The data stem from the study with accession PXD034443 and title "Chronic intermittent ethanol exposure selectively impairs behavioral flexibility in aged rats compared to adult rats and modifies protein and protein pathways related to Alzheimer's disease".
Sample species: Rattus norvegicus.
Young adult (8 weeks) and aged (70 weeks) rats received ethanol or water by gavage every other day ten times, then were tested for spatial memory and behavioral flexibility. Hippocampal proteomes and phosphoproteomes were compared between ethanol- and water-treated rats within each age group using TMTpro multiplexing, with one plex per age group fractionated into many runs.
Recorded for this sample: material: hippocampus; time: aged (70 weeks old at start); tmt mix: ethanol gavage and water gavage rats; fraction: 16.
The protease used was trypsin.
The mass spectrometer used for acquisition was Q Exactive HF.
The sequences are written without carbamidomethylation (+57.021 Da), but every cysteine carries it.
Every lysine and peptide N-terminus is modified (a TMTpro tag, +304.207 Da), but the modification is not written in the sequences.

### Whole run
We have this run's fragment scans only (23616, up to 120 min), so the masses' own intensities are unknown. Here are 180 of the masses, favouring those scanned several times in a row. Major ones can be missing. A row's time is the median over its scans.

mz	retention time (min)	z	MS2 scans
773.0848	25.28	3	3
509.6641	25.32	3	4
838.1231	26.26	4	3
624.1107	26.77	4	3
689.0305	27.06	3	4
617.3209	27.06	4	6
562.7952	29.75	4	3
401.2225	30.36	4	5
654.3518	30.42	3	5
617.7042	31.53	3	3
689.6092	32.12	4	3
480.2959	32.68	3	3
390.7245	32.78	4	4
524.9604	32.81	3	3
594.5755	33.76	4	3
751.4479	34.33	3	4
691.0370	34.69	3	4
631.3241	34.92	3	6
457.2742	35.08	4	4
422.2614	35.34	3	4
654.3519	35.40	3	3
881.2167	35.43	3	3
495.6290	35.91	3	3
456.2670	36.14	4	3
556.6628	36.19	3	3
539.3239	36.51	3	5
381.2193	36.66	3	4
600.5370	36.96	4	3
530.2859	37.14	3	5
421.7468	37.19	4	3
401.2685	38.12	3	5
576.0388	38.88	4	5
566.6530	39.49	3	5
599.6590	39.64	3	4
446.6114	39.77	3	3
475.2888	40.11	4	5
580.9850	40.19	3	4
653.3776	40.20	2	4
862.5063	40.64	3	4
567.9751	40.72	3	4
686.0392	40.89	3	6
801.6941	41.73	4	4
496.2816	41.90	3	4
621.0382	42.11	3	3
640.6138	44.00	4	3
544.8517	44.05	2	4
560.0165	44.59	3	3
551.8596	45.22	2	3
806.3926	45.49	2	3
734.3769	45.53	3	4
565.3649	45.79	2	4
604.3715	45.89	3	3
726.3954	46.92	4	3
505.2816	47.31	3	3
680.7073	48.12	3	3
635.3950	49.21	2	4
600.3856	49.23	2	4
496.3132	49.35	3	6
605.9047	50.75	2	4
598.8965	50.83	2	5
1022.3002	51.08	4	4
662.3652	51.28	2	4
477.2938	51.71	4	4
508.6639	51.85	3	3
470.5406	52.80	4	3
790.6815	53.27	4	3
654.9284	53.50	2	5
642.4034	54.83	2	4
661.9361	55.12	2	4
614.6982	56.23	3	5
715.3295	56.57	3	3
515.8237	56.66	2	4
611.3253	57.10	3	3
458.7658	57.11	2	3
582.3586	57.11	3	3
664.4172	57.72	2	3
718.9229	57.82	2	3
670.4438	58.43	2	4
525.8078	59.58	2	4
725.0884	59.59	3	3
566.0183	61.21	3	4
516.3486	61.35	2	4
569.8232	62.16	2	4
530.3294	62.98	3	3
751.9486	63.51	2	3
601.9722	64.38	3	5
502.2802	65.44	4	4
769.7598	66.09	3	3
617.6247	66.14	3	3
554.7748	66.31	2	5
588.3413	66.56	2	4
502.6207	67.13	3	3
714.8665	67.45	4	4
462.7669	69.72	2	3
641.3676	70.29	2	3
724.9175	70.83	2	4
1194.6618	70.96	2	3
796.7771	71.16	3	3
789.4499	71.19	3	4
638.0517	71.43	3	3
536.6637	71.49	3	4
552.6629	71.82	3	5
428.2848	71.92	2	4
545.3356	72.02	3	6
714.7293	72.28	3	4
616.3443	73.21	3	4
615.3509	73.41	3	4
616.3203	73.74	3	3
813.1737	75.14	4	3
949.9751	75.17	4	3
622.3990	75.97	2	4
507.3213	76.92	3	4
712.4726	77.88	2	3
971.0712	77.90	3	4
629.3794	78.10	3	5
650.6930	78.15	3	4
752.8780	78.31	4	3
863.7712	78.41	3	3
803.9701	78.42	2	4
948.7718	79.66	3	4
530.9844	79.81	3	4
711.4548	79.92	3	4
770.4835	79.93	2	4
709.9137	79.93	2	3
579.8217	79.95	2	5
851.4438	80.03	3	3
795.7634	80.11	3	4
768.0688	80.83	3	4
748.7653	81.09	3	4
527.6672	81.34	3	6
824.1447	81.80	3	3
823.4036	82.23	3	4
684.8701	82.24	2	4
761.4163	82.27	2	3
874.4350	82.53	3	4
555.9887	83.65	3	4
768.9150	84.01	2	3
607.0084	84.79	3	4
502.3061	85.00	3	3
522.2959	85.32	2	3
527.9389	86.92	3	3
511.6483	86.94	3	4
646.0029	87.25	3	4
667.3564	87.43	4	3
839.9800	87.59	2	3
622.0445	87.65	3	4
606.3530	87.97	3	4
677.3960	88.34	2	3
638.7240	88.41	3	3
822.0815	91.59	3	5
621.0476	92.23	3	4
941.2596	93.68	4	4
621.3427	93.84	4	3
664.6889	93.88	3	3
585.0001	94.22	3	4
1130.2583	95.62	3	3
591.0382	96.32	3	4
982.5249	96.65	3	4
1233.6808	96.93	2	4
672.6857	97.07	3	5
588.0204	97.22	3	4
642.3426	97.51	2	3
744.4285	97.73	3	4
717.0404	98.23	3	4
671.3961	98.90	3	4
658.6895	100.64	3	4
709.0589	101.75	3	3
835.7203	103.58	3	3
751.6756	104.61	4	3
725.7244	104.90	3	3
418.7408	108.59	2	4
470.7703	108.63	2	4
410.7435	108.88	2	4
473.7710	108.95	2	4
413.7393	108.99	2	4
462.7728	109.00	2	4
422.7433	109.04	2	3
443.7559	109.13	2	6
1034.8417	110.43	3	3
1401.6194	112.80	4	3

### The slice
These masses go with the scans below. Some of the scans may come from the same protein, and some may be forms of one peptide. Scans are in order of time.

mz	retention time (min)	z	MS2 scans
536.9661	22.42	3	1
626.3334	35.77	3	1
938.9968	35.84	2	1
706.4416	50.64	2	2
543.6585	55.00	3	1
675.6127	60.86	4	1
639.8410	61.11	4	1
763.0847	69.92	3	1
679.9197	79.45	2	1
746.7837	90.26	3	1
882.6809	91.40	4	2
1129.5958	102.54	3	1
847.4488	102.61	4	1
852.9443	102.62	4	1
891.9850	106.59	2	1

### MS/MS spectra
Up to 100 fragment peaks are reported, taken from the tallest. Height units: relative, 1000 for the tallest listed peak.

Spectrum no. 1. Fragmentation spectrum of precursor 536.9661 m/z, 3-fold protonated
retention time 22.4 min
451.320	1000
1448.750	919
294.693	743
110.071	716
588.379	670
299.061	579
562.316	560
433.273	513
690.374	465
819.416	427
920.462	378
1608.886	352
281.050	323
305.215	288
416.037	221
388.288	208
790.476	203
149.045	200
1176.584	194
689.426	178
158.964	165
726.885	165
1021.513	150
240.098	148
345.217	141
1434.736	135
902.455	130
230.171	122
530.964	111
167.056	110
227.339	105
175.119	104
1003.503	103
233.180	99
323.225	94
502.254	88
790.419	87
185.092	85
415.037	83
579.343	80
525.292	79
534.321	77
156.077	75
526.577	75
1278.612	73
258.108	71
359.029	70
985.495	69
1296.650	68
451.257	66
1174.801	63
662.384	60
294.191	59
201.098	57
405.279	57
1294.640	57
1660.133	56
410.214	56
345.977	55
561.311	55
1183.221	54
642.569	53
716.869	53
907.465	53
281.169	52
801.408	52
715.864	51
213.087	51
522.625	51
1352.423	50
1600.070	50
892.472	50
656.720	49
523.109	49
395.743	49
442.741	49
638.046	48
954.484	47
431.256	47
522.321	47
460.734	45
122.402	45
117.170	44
Putative peptide: QEQETTHK
Conf.: very strong, 99%
Fragment ions: {"y1": 451.320, "y2": 588.379, "y2²⁺": 294.693, "y3": 689.426, "y3²⁺": 345.217, "y4": 790.476, "y4²⁺": 395.743, "b1": 433.273, "b2": 562.316, "b3": 690.374, "b4": 819.416, "b5": 920.462, "b6": 1021.513, "y5-H2O²⁺": 451.257, "b4-H2O": 801.408, "b5-H2O": 902.455, "b6-H2O": 1003.503, "a1": 405.279, "a2": 534.321, "a3": 662.384, "a5": 892.472, "precursor-H2O³⁺": 530.964, "precursor": 1608.886, "EQ-H2O internal": 240.098, "EQ internal": 258.108, "imm. H": 110.071, "tag ion": 305.215}

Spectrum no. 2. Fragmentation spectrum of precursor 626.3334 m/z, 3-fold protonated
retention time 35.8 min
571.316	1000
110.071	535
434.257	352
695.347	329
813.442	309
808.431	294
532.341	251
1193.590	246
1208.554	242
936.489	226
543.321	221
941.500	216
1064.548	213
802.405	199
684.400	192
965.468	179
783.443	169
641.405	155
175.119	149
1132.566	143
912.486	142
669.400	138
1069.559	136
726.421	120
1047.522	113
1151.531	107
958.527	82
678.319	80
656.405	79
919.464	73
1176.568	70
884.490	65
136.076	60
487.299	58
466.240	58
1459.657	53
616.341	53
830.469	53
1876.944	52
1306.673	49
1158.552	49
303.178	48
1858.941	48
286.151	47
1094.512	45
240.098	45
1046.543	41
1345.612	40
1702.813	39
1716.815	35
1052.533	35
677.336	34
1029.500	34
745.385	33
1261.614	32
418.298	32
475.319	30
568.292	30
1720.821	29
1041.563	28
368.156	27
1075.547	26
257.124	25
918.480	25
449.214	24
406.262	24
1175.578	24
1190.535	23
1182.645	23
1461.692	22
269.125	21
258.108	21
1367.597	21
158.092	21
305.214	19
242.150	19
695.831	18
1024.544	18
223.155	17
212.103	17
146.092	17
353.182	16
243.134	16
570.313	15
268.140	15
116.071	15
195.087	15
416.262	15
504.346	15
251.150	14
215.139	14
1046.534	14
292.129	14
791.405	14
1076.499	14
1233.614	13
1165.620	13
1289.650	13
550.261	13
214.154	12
Putative peptide: EHIEQQIQTYQR
Conf.: very strong, 99%
Fragment ions: {"y1": 175.119, "y2": 303.178, "y3": 466.240, "y5": 695.347, "y6": 808.431, "y7": 936.489, "y8": 1064.548, "y9": 1193.590, "y10": 1306.673, "b1": 434.257, "b2": 571.316, "b3": 684.400, "b4": 813.442, "b5": 941.500, "b6": 1069.559, "b7": 1182.645, "y1-NH3": 158.092, "y2-NH3": 286.151, "y3-NH3": 449.214, "y4-NH3": 550.261, "y5-H2O": 677.336, "y5-NH3": 678.319, "y6-NH3": 791.405, "y7-H2O": 918.480, "y7-NH3": 919.464, "y8-H2O": 1046.534, "y8-NH3": 1047.522, "y9-H2O": 1175.578, "y9-NH3": 1176.568, "y10-NH3": 1289.650, "b6-NH3": 1052.533, "b7-NH3": 1165.620, "a1": 406.262, "a2": 543.321, "a3": 656.405, "a6": 1041.563, "QI-CO internal": 214.154, "IE-CO internal": 215.139, "HI-CO internal": 223.155, "EQ-H2O internal": 240.098, "QI internal": 242.150, "IE internal": 243.134, "HI internal": 251.150, "QQ internal": 257.124, "EQ internal": 258.108, "YQ internal": 292.129, "imm. H": 110.071, "imm. Y": 136.076, "tag ion": 305.214}

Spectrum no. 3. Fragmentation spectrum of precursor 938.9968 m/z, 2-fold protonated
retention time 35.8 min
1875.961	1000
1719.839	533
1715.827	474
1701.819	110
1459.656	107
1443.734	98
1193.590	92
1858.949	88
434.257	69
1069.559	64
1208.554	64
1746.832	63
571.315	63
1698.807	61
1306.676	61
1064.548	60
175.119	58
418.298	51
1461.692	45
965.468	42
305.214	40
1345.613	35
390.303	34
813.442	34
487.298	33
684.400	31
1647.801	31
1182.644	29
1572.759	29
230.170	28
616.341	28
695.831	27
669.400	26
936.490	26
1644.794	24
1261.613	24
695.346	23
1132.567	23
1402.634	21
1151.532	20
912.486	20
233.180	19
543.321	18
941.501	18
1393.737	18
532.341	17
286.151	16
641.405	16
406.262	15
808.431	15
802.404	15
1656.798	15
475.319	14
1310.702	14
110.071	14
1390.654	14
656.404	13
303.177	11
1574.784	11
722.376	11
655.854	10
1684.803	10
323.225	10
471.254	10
Same neutral mass as scan 2, in a different charge state and at about the same time. The peaks in common include scan 2's y1, y2, y5, y6, y7, y8, y9 and y10.
Putative peptide: EHIEQQIQTYQR
Conf.: very strong, 99%
Fragment ions: {"y1": 175.119, "y2": 303.177, "y5": 695.346, "y6": 808.431, "y7": 936.490, "y8": 1064.548, "y9": 1193.590, "y10": 1306.676, "y11": 1443.734, "y11²⁺": 722.376, "b1": 434.257, "b2": 571.315, "b3": 684.400, "b4": 813.442, "b5": 941.501, "b6": 1069.559, "b7": 1182.644, "b8": 1310.702, "b8²⁺": 655.854, "y2-NH3": 286.151, "b9-H2O": 1393.737, "a1": 406.262, "a2": 543.321, "a3": 656.404, "QIQT internal": 471.254, "imm. H": 110.071, "tag ion": 305.214}

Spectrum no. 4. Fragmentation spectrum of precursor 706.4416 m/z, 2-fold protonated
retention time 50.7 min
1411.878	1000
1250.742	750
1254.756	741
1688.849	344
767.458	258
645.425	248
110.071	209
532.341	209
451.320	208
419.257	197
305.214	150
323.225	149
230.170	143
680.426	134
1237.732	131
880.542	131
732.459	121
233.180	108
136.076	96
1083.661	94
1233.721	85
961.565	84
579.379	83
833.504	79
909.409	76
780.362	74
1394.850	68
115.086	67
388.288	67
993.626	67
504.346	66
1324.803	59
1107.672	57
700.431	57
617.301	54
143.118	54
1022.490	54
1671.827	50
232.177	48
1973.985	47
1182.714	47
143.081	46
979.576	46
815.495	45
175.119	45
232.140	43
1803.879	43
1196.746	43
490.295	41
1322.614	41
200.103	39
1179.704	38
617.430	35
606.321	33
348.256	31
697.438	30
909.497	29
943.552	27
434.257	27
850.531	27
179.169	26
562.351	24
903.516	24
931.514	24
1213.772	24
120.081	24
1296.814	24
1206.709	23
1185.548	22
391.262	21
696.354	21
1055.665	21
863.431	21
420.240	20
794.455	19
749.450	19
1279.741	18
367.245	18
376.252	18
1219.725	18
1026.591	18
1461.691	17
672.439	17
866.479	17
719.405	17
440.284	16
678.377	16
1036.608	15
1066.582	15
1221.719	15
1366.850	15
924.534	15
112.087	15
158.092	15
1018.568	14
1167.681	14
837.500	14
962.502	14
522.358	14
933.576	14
Putative peptide: NLLSTQK
Conf.: weak, 50%
Also possible: NLISTQK (weak, 50%)
Mass alone cannot separate the I and L versions.
Fragment ions for the leading candidate: {"y1": 451.320, "y2": 579.379, "y3": 680.426, "y4": 767.458, "y5": 880.542, "y6": 993.626, "b1": 419.257, "b2": 532.341, "b3": 645.425, "b4": 732.459, "b5": 833.504, "b6": 961.565, "y2-NH3": 562.351, "y4-H2O": 749.450, "b5-H2O": 815.495, "b6-H2O": 943.552, "a1": 391.262, "a2": 504.346, "a3": 617.430, "precursor-H2O²⁺": 697.438, "precursor": 1411.878, "tag ion": 305.214}

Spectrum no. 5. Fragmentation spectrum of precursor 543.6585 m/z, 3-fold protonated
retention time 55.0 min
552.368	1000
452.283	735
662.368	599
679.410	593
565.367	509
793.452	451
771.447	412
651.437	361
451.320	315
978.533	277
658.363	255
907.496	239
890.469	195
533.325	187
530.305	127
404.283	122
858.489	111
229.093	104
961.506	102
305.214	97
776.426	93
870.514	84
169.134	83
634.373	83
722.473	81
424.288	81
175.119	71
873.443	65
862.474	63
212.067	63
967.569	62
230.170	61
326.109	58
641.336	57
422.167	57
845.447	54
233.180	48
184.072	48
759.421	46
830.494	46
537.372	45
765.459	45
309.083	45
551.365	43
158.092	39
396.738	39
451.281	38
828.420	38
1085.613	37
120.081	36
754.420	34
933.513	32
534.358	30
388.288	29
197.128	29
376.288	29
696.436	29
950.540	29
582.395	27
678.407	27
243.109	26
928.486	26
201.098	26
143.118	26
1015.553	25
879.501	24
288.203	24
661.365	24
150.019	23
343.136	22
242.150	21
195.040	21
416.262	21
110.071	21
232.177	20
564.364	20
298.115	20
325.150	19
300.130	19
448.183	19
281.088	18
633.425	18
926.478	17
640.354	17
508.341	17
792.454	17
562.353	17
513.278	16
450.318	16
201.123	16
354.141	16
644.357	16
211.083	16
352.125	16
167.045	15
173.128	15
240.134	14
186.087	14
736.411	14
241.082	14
Putative peptide: FINNNAVTK
Conf.: very strong, 99%
Fragment ions: {"y1": 451.320, "y2": 552.368, "y3": 651.437, "y4": 722.473, "b1": 452.283, "b2": 565.367, "b3": 679.410, "b4": 793.452, "b5": 907.496, "b6": 978.533, "y2-H2O": 534.358, "y3-H2O": 633.425, "b4-NH3": 776.426, "b5-NH3": 890.469, "b6-NH3": 961.506, "a1": 424.288, "a2": 537.372, "a4": 765.459, "a5": 879.501, "a6": 950.540, "NA-CO internal": 158.092, "VT-CO internal": 173.128, "NA internal": 186.087, "NN-CO internal": 201.098, "VT internal": 201.123, "NN internal": 229.093, "NNA internal": 300.130, "NNN internal": 343.136, "imm. F": 120.081, "tag ion": 305.214}

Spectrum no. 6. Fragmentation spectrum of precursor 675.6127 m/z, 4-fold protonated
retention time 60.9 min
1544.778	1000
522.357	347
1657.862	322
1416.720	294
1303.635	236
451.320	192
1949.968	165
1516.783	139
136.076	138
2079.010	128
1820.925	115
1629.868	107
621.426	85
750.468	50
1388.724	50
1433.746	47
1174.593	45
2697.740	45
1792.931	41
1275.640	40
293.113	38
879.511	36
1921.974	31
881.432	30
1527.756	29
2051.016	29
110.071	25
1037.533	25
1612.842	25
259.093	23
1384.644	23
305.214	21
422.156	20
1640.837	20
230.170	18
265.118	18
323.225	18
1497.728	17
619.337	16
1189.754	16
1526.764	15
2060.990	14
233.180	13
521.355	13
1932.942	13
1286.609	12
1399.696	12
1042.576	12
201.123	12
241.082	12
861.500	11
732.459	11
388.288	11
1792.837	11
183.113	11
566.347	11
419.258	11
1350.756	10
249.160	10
Putative peptide: NAEFDRHEIQIYEEVAK
Conf.: very strong, 99%
Fragment ions: {"y1": 451.320, "y2": 522.357, "y3": 621.426, "y4": 750.468, "y5": 879.511, "y6": 1042.576, "b1": 419.258, "b3": 619.337, "b5": 881.432, "b6": 1037.533, "b7": 1174.593, "b8": 1303.635, "b9": 1416.720, "b10": 1544.778, "b11": 1657.862, "b12": 1820.925, "b13": 1949.968, "b14": 2079.010, "y4-H2O": 732.459, "y5-H2O": 861.500, "b8-NH3": 1286.609, "b9-NH3": 1399.696, "b10-H2O": 1526.764, "b10-NH3": 1527.756, "b11-NH3": 1640.837, "b13-NH3": 1932.942, "b14-H2O": 2060.990, "a8": 1275.640, "a9": 1388.724, "a10": 1516.783, "a11": 1629.868, "a12": 1792.931, "a13": 1921.974, "a14": 2051.016, "EE-H2O internal": 241.082, "EE internal": 259.093, "YE-CO internal": 265.118, "YE internal": 293.113, "YEE internal": 422.156, "imm. H": 110.071, "imm. Y": 136.076, "tag ion": 305.214}

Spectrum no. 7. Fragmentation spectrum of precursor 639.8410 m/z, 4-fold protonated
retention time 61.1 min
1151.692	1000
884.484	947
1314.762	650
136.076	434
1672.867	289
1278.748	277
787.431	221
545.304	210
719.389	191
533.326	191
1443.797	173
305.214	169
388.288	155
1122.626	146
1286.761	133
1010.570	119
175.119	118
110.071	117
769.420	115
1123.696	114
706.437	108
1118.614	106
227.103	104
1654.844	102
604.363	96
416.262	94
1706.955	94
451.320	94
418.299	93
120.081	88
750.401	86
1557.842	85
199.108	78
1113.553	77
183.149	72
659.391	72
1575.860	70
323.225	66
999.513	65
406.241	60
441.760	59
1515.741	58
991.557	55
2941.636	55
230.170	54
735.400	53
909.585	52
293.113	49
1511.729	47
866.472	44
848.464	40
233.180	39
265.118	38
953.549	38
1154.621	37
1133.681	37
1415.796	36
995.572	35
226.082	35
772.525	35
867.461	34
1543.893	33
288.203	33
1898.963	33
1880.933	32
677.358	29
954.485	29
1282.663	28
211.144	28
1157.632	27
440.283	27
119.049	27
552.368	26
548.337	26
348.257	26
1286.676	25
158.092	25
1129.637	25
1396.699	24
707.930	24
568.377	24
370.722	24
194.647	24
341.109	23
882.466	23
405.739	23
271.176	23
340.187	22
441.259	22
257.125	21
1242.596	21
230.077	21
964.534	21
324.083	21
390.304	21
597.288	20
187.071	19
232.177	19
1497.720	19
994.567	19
Putative peptide: LDADKYENDPELEQIR
Conf.: very strong, 99%
Fragment ions: {"y1": 175.119, "y2": 288.203, "y3": 416.262, "y4": 545.304, "y6": 787.431, "y7": 884.484, "y8": 999.513, "y9": 1113.553, "y10": 1242.596, "b1": 418.299, "b2": 533.326, "b3": 604.363, "b4": 719.389, "b5": 1151.692, "b6": 1314.762, "b7": 1443.797, "b8": 1557.842, "b9": 1672.867, "b11": 1898.963, "y1-NH3": 158.092, "y2-NH3": 271.176, "y6-H2O": 769.420, "y7-H2O": 866.472, "y7-NH3": 867.461, "b5-H2O": 1133.681, "b9-H2O": 1654.844, "a1": 390.304, "a5": 1123.696, "a6": 1286.761, "a7": 1415.796, "DA internal": 187.071, "PE-CO internal": 199.108, "PE internal": 227.103, "ND internal": 230.077, "YE-CO internal": 265.118, "YE internal": 293.113, "PEL internal": 340.187, "DK internal": 548.337, "PELEQ internal": 597.288, "imm. Y": 136.076, "tag ion": 305.214}

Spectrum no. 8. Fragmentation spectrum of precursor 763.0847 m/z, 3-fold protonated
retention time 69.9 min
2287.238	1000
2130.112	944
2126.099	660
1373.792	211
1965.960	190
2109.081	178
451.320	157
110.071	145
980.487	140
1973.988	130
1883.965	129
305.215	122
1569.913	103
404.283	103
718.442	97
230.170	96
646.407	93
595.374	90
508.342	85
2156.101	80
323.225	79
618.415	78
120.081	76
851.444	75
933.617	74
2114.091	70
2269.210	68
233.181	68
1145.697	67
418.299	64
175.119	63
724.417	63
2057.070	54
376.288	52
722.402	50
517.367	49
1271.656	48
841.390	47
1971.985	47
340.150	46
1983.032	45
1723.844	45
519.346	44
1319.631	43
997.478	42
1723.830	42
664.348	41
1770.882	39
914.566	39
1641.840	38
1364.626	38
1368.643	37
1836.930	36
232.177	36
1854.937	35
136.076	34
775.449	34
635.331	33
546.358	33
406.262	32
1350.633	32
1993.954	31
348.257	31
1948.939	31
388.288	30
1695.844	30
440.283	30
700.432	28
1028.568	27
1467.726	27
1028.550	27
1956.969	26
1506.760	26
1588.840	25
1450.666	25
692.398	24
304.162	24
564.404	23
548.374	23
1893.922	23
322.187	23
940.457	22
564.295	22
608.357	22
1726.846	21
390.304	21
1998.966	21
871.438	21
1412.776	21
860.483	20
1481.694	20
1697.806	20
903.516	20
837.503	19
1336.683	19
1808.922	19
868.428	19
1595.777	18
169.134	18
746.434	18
Putative peptide: VLEEQINEGEQQLK with a sodium ion in place of a proton (+21.982 Da) (unlocalised)
Conf.: weak, 40%
Also possible: other (weak, 60%)
Fragment ions: {"y1": 451.320, "y2": 564.404, "y6": 1028.568, "y8": 1271.656, "y11": 1641.840, "y12": 1770.882, "y13": 1883.965, "b1": 404.283, "b2": 517.367, "b3": 646.407, "b4": 775.449, "b5": 903.516, "b10": 1467.726, "b11": 1595.777, "b12": 1723.844, "b13": 1836.930, "a1": 376.288, "a3": 618.415, "a12": 1695.844, "a13": 1808.922, "precursor": 2287.238, "tag ion": 305.215}

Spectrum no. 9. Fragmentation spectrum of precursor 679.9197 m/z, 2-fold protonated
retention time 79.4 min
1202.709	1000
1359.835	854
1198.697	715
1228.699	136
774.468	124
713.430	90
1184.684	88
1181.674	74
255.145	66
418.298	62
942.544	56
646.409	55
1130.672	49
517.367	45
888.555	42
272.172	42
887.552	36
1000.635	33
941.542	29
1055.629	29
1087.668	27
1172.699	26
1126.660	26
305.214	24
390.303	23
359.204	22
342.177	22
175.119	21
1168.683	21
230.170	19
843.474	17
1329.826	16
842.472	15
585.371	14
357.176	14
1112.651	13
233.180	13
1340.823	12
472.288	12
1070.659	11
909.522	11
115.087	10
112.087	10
Putative peptide: LVEQLLSPR
Conf.: very strong, 99%
Fragment ions: {"y1": 175.119, "y2": 272.172, "y3": 359.204, "y4": 472.288, "y5": 585.371, "y6": 713.430, "y7": 842.472, "y8": 941.542, "b1": 418.298, "b2": 517.367, "b3": 646.409, "b4": 774.468, "b5": 887.552, "b6": 1000.635, "b7": 1087.668, "y2-NH3": 255.145, "y3-NH3": 342.177, "a1": 390.303, "imm. R-NH3": 112.087, "tag ion": 305.214}

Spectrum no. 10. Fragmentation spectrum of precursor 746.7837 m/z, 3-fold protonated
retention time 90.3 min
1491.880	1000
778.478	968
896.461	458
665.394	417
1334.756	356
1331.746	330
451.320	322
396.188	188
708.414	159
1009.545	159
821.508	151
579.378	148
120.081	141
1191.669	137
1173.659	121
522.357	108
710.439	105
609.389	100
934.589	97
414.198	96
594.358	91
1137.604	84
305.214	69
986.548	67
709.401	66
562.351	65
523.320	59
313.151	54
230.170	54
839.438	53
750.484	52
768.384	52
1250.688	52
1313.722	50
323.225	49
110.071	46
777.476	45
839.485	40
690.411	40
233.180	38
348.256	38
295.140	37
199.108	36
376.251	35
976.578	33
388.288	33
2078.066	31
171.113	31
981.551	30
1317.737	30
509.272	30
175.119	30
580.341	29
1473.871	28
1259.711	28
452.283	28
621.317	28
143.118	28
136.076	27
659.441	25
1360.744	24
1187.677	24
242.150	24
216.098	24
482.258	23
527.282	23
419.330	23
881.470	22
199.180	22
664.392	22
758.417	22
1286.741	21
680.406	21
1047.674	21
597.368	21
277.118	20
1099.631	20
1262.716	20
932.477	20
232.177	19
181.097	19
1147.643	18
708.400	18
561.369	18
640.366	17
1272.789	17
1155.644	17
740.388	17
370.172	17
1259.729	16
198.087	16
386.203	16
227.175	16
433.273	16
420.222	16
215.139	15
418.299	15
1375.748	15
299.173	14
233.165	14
Putative peptide: AFAAIPTNTLLLEQK
Conf.: very strong, 99%
Fragment ions: {"y1": 451.320, "y2": 579.378, "y3": 708.414, "y4": 821.508, "y5": 934.589, "y6": 1047.674, "b1": 376.251, "b2": 523.320, "b3": 594.358, "b4": 665.394, "b5": 778.478, "b7": 976.578, "b9": 1191.669, "y2-H2O": 561.369, "y2-NH3": 562.351, "y3-H2O": 690.411, "b9-H2O": 1173.659, "b10-H2O": 1286.741, "a1": 348.256, "a5": 750.484, "PTN-H2O internal": 295.140, "PTN internal": 313.151, "PTNT internal": 414.198, "PTNTL internal": 527.282, "PTNTLL internal": 640.366, "imm. F": 120.081, "tag ion": 305.214}

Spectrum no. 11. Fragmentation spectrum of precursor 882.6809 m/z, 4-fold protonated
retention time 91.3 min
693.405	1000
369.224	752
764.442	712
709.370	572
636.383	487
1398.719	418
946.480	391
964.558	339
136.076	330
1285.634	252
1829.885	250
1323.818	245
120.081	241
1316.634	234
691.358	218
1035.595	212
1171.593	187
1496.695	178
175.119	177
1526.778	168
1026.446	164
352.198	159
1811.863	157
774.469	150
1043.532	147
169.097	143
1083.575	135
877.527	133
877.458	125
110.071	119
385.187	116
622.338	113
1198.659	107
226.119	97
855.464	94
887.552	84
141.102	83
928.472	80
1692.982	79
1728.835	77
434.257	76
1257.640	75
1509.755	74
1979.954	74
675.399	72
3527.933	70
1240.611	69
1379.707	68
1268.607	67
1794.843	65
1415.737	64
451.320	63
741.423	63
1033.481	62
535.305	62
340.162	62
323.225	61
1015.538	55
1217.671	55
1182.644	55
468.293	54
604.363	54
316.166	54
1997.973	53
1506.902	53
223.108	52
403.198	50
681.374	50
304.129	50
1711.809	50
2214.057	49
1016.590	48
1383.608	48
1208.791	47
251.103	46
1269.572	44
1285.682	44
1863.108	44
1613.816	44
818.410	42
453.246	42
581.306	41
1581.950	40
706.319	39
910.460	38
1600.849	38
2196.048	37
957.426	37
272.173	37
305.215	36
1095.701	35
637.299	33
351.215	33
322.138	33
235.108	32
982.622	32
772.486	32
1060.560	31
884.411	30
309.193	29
Putative peptide: unidentified

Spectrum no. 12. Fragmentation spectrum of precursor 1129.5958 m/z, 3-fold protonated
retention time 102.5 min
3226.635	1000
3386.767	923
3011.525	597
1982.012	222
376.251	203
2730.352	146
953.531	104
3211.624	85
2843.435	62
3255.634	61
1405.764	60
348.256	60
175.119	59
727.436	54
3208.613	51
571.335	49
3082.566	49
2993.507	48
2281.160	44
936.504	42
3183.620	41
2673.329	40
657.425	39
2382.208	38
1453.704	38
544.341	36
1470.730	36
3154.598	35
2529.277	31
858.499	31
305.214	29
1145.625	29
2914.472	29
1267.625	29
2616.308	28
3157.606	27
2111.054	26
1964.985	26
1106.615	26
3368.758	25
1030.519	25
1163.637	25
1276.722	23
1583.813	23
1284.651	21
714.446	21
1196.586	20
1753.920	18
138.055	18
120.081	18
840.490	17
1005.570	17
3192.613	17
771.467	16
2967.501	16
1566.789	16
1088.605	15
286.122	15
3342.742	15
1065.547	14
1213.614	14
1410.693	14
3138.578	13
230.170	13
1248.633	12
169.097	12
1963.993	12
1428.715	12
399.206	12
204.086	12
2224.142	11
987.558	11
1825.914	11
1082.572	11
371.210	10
Putative peptide: APALGGSFTGLEPMGLIWAMEPERPLWR
Conf.: very strong, 99%
Fragment ions: {"y1": 175.119, "y4": 571.335, "y5": 727.436, "y7": 953.531, "y8": 1082.572, "y9": 1213.614, "y10": 1284.651, "y11": 1470.730, "y12": 1583.813, "y14": 1753.920, "y16": 1982.012, "y17": 2111.054, "y18": 2224.142, "y19": 2281.160, "y20": 2382.208, "y21": 2529.277, "y22": 2616.308, "y23": 2673.329, "y24": 2730.352, "y25": 2843.435, "y26": 2914.472, "y27": 3011.525, "b1": 376.251, "b3": 544.341, "b4": 657.425, "b5": 714.446, "b6": 771.467, "b7": 858.499, "b8": 1005.570, "b9": 1106.615, "b10": 1163.637, "b11": 1276.722, "b12": 1405.764, "y7-NH3": 936.504, "y8-NH3": 1065.547, "y9-NH3": 1196.586, "y10-NH3": 1267.625, "y11-NH3": 1453.704, "y12-NH3": 1566.789, "y16-H2O": 1963.993, "y16-NH3": 1964.985, "y27-H2O": 2993.507, "b7-H2O": 840.490, "b8-H2O": 987.558, "b9-H2O": 1088.605, "b10-H2O": 1145.625, "a1": 348.256, "precursor": 3386.767, "PA internal": 169.097, "PMG internal": 286.122, "IWA internal": 371.210, "PMGL internal": 399.206, "imm. F": 120.081, "tag ion": 305.214}

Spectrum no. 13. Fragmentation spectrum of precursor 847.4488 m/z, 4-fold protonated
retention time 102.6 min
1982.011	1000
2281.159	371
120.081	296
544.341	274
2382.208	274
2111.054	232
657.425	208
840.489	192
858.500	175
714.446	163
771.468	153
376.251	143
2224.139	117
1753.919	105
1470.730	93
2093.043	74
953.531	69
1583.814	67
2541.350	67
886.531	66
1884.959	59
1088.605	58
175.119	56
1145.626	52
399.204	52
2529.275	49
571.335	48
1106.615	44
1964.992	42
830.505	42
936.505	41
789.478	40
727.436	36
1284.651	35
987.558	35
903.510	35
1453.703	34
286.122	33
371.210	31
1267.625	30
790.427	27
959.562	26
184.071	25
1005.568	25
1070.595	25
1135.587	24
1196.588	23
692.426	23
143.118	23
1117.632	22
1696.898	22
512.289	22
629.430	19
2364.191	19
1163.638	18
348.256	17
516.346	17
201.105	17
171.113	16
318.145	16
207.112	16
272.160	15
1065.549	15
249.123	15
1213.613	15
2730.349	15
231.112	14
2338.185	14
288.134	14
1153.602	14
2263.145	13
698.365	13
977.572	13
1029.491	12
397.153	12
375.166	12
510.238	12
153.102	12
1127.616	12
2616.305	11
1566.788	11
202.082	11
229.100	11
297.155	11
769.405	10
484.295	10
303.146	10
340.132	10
The same neutral mass as scan 12, at another charge and at about the same time. The peaks in common include that scan's y16, y17, y18, y19, y20, y21, y22 and y24.
Putative peptide: APALGGSFTGLEPMGLIWAMEPERPLWR
Conf.: very strong, 99%
Fragment ions: {"y1": 175.119, "y4": 571.335, "y5": 727.436, "y7": 953.531, "y9": 1213.613, "y10": 1284.651, "y11": 1470.730, "y12": 1583.814, "y13": 1696.898, "y14": 1753.919, "y15": 1884.959, "y16": 1982.011, "y17": 2111.054, "y18": 2224.139, "y19": 2281.159, "y20": 2382.208, "y21": 2529.275, "y22": 2616.305, "y24": 2730.349, "b1": 376.251, "b3": 544.341, "b4": 657.425, "b5": 714.446, "b6": 771.468, "b7": 858.500, "b8": 1005.568, "b9": 1106.615, "b10": 1163.638, "y7-NH3": 936.505, "y8-NH3": 1065.549, "y9-NH3": 1196.588, "y10-NH3": 1267.625, "y11-NH3": 1453.703, "y12-NH3": 1566.788, "y16-NH3": 1964.992, "y17-H2O": 2093.043, "y19-H2O": 2263.145, "y20-H2O": 2364.191, "b7-H2O": 840.489, "b8-H2O": 987.558, "b9-H2O": 1088.605, "b10-H2O": 1145.626, "a1": 348.256, "a3": 516.346, "a4": 629.430, "a7": 830.505, "a8": 977.572, "LG-CO internal": 143.118, "LG internal": 171.113, "GGS-H2O internal": 184.071, "PM-CO internal": 201.105, "GGS internal": 202.082, "PM internal": 229.100, "FT-H2O internal": 231.112, "FT internal": 249.123, "TGL internal": 272.160, "PMG internal": 286.122, "IWA internal": 371.210, "PMGL internal": 399.204, "LIWA internal": 484.295, "PMGLI internal": 512.289, "PMGLIW internal": 698.365, "imm. F": 120.081}

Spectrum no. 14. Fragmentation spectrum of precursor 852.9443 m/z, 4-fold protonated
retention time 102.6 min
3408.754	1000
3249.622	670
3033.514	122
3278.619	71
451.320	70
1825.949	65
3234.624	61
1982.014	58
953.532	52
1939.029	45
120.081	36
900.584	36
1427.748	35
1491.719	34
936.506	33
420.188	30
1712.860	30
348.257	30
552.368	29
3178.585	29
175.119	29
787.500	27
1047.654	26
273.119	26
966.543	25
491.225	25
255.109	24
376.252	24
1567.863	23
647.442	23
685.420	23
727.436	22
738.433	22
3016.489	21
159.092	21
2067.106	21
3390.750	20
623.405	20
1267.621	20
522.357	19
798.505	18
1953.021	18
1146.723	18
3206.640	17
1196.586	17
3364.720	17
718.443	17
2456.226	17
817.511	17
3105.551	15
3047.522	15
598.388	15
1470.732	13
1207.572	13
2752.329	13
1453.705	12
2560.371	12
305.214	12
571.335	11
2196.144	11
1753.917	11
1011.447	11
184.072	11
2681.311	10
Putative peptide: APALGGSFTGLEPMGLIWAMEPERPLWR with a sodium ion in place of a proton (+21.982 Da) (unlocalised)
Conf.: weak, 40%
Also possible: other (weak, 60%)
Fragment ions: {"y1": 175.119, "y4": 571.335, "y5": 727.436, "y7": 953.532, "y11": 1470.732, "y14": 1753.917, "y16": 1982.014, "y24": 2752.329, "y27": 3033.514, "b1": 376.252, "b12": 1427.748, "b15": 1712.860, "b16": 1825.949, "b17": 1939.029, "b19": 2196.144, "b21": 2456.226, "b27": 3234.624, "y7-NH3": 936.506, "y9-NH3": 1196.586, "y10-NH3": 1267.621, "y11-NH3": 1453.705, "y27-NH3": 3016.489, "a1": 348.257, "a27": 3206.640, "precursor": 3408.754, "imm. F": 120.081, "imm. W": 159.092, "tag ion": 305.214}

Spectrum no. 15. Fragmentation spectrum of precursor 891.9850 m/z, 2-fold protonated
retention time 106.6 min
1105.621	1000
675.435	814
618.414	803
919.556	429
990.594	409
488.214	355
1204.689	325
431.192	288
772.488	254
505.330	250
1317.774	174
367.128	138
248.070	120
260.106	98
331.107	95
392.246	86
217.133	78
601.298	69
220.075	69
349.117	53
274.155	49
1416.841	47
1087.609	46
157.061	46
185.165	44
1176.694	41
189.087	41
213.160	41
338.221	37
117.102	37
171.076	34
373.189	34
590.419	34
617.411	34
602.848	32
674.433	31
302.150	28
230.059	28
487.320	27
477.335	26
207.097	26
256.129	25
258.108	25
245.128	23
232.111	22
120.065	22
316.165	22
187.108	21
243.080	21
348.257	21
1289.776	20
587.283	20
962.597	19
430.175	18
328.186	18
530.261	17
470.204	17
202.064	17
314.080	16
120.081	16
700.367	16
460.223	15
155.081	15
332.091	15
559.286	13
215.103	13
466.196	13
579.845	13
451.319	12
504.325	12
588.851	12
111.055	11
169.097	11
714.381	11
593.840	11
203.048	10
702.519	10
Putative peptide: SLLGPFADVLVCST
Conf.: very strong, 99%
Fragment ions: {"y1": 120.065, "y2": 207.097, "y3": 367.128, "y4": 466.196, "b1": 392.246, "b2": 505.330, "b3": 618.414, "b4": 675.435, "b5": 772.488, "b6": 919.556, "b7": 990.594, "b8": 1105.621, "b9": 1204.689, "b10": 1317.774, "b11": 1416.841, "y2-H2O": 189.087, "y3-H2O": 349.117, "b2-H2O": 487.320, "b8-H2O": 1087.609, "a2": 477.335, "a3": 590.419, "a7": 962.597, "a9": 1176.694, "a10": 1289.776, "GP internal": 155.081, "VL-CO internal": 185.165, "DV-CO internal": 187.108, "VL internal": 213.160, "DV internal": 215.103, "PF-CO internal": 217.133, "CS-CO internal": 220.075, "CS-H2O internal": 230.059, "VC-CO internal": 232.111, "PF internal": 245.128, "CS internal": 248.070, "VC internal": 260.106, "GPF internal": 302.150, "PFA internal": 316.165, "DVL internal": 328.186, "LVC internal": 373.189, "PFAD internal": 431.192, "LVCS internal": 460.223, "PFADV internal": 530.261, "imm. F": 120.081}

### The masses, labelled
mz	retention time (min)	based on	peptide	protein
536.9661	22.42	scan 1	QEQETTHK	Cul1
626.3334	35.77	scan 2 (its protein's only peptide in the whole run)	EHIEQQIQTYQR	Exoc7 (rests on one peptide)
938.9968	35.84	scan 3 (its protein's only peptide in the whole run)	EHIEQQIQTYQR	Exoc7 (rests on one peptide)
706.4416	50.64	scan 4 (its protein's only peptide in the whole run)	NLLSTQK (I or L uncertain)	Rnf112 (rests on one peptide)
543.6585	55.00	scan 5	FINNNAVTK	Cul1
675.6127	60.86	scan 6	NAEFDRHEIQIYEEVAK	Pals2
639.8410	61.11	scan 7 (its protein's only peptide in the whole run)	LDADKYENDPELEQIR	Adi1 (rests on one peptide)
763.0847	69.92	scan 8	VLEEQINEGEQQLK, carrying a sodium ion in place of a proton (+21.982 Da) at an undetermined site (only a guess)	Snx4, if the peptide is right
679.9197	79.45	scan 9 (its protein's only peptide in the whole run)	LVEQLLSPR	Septin5 (rests on one peptide)
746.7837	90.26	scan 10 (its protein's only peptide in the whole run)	AFAAIPTNTLLLEQK	Mlip (rests on one peptide)
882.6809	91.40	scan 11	unlabelled	-
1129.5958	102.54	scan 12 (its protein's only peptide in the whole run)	APALGGSFTGLEPMGLIWAMEPERPLWR	Acot2 (rests on one peptide)
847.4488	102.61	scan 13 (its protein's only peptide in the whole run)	APALGGSFTGLEPMGLIWAMEPERPLWR	Acot2 (rests on one peptide)
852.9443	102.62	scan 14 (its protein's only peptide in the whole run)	APALGGSFTGLEPMGLIWAMEPERPLWR with a sodium ion in place of a proton (+21.982 Da) (unlocalised) (only a guess)	Acot2, if the peptide is right (rests on one peptide)
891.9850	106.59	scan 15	SLLGPFADVLVCST	Pomgnt2

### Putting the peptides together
- Scans 1 and 5: 2 peptides of Cullin-1 (Cul1, A0A8I5Y0H0). These scans cover residues 402-410 and 694-701 of its 777 residues.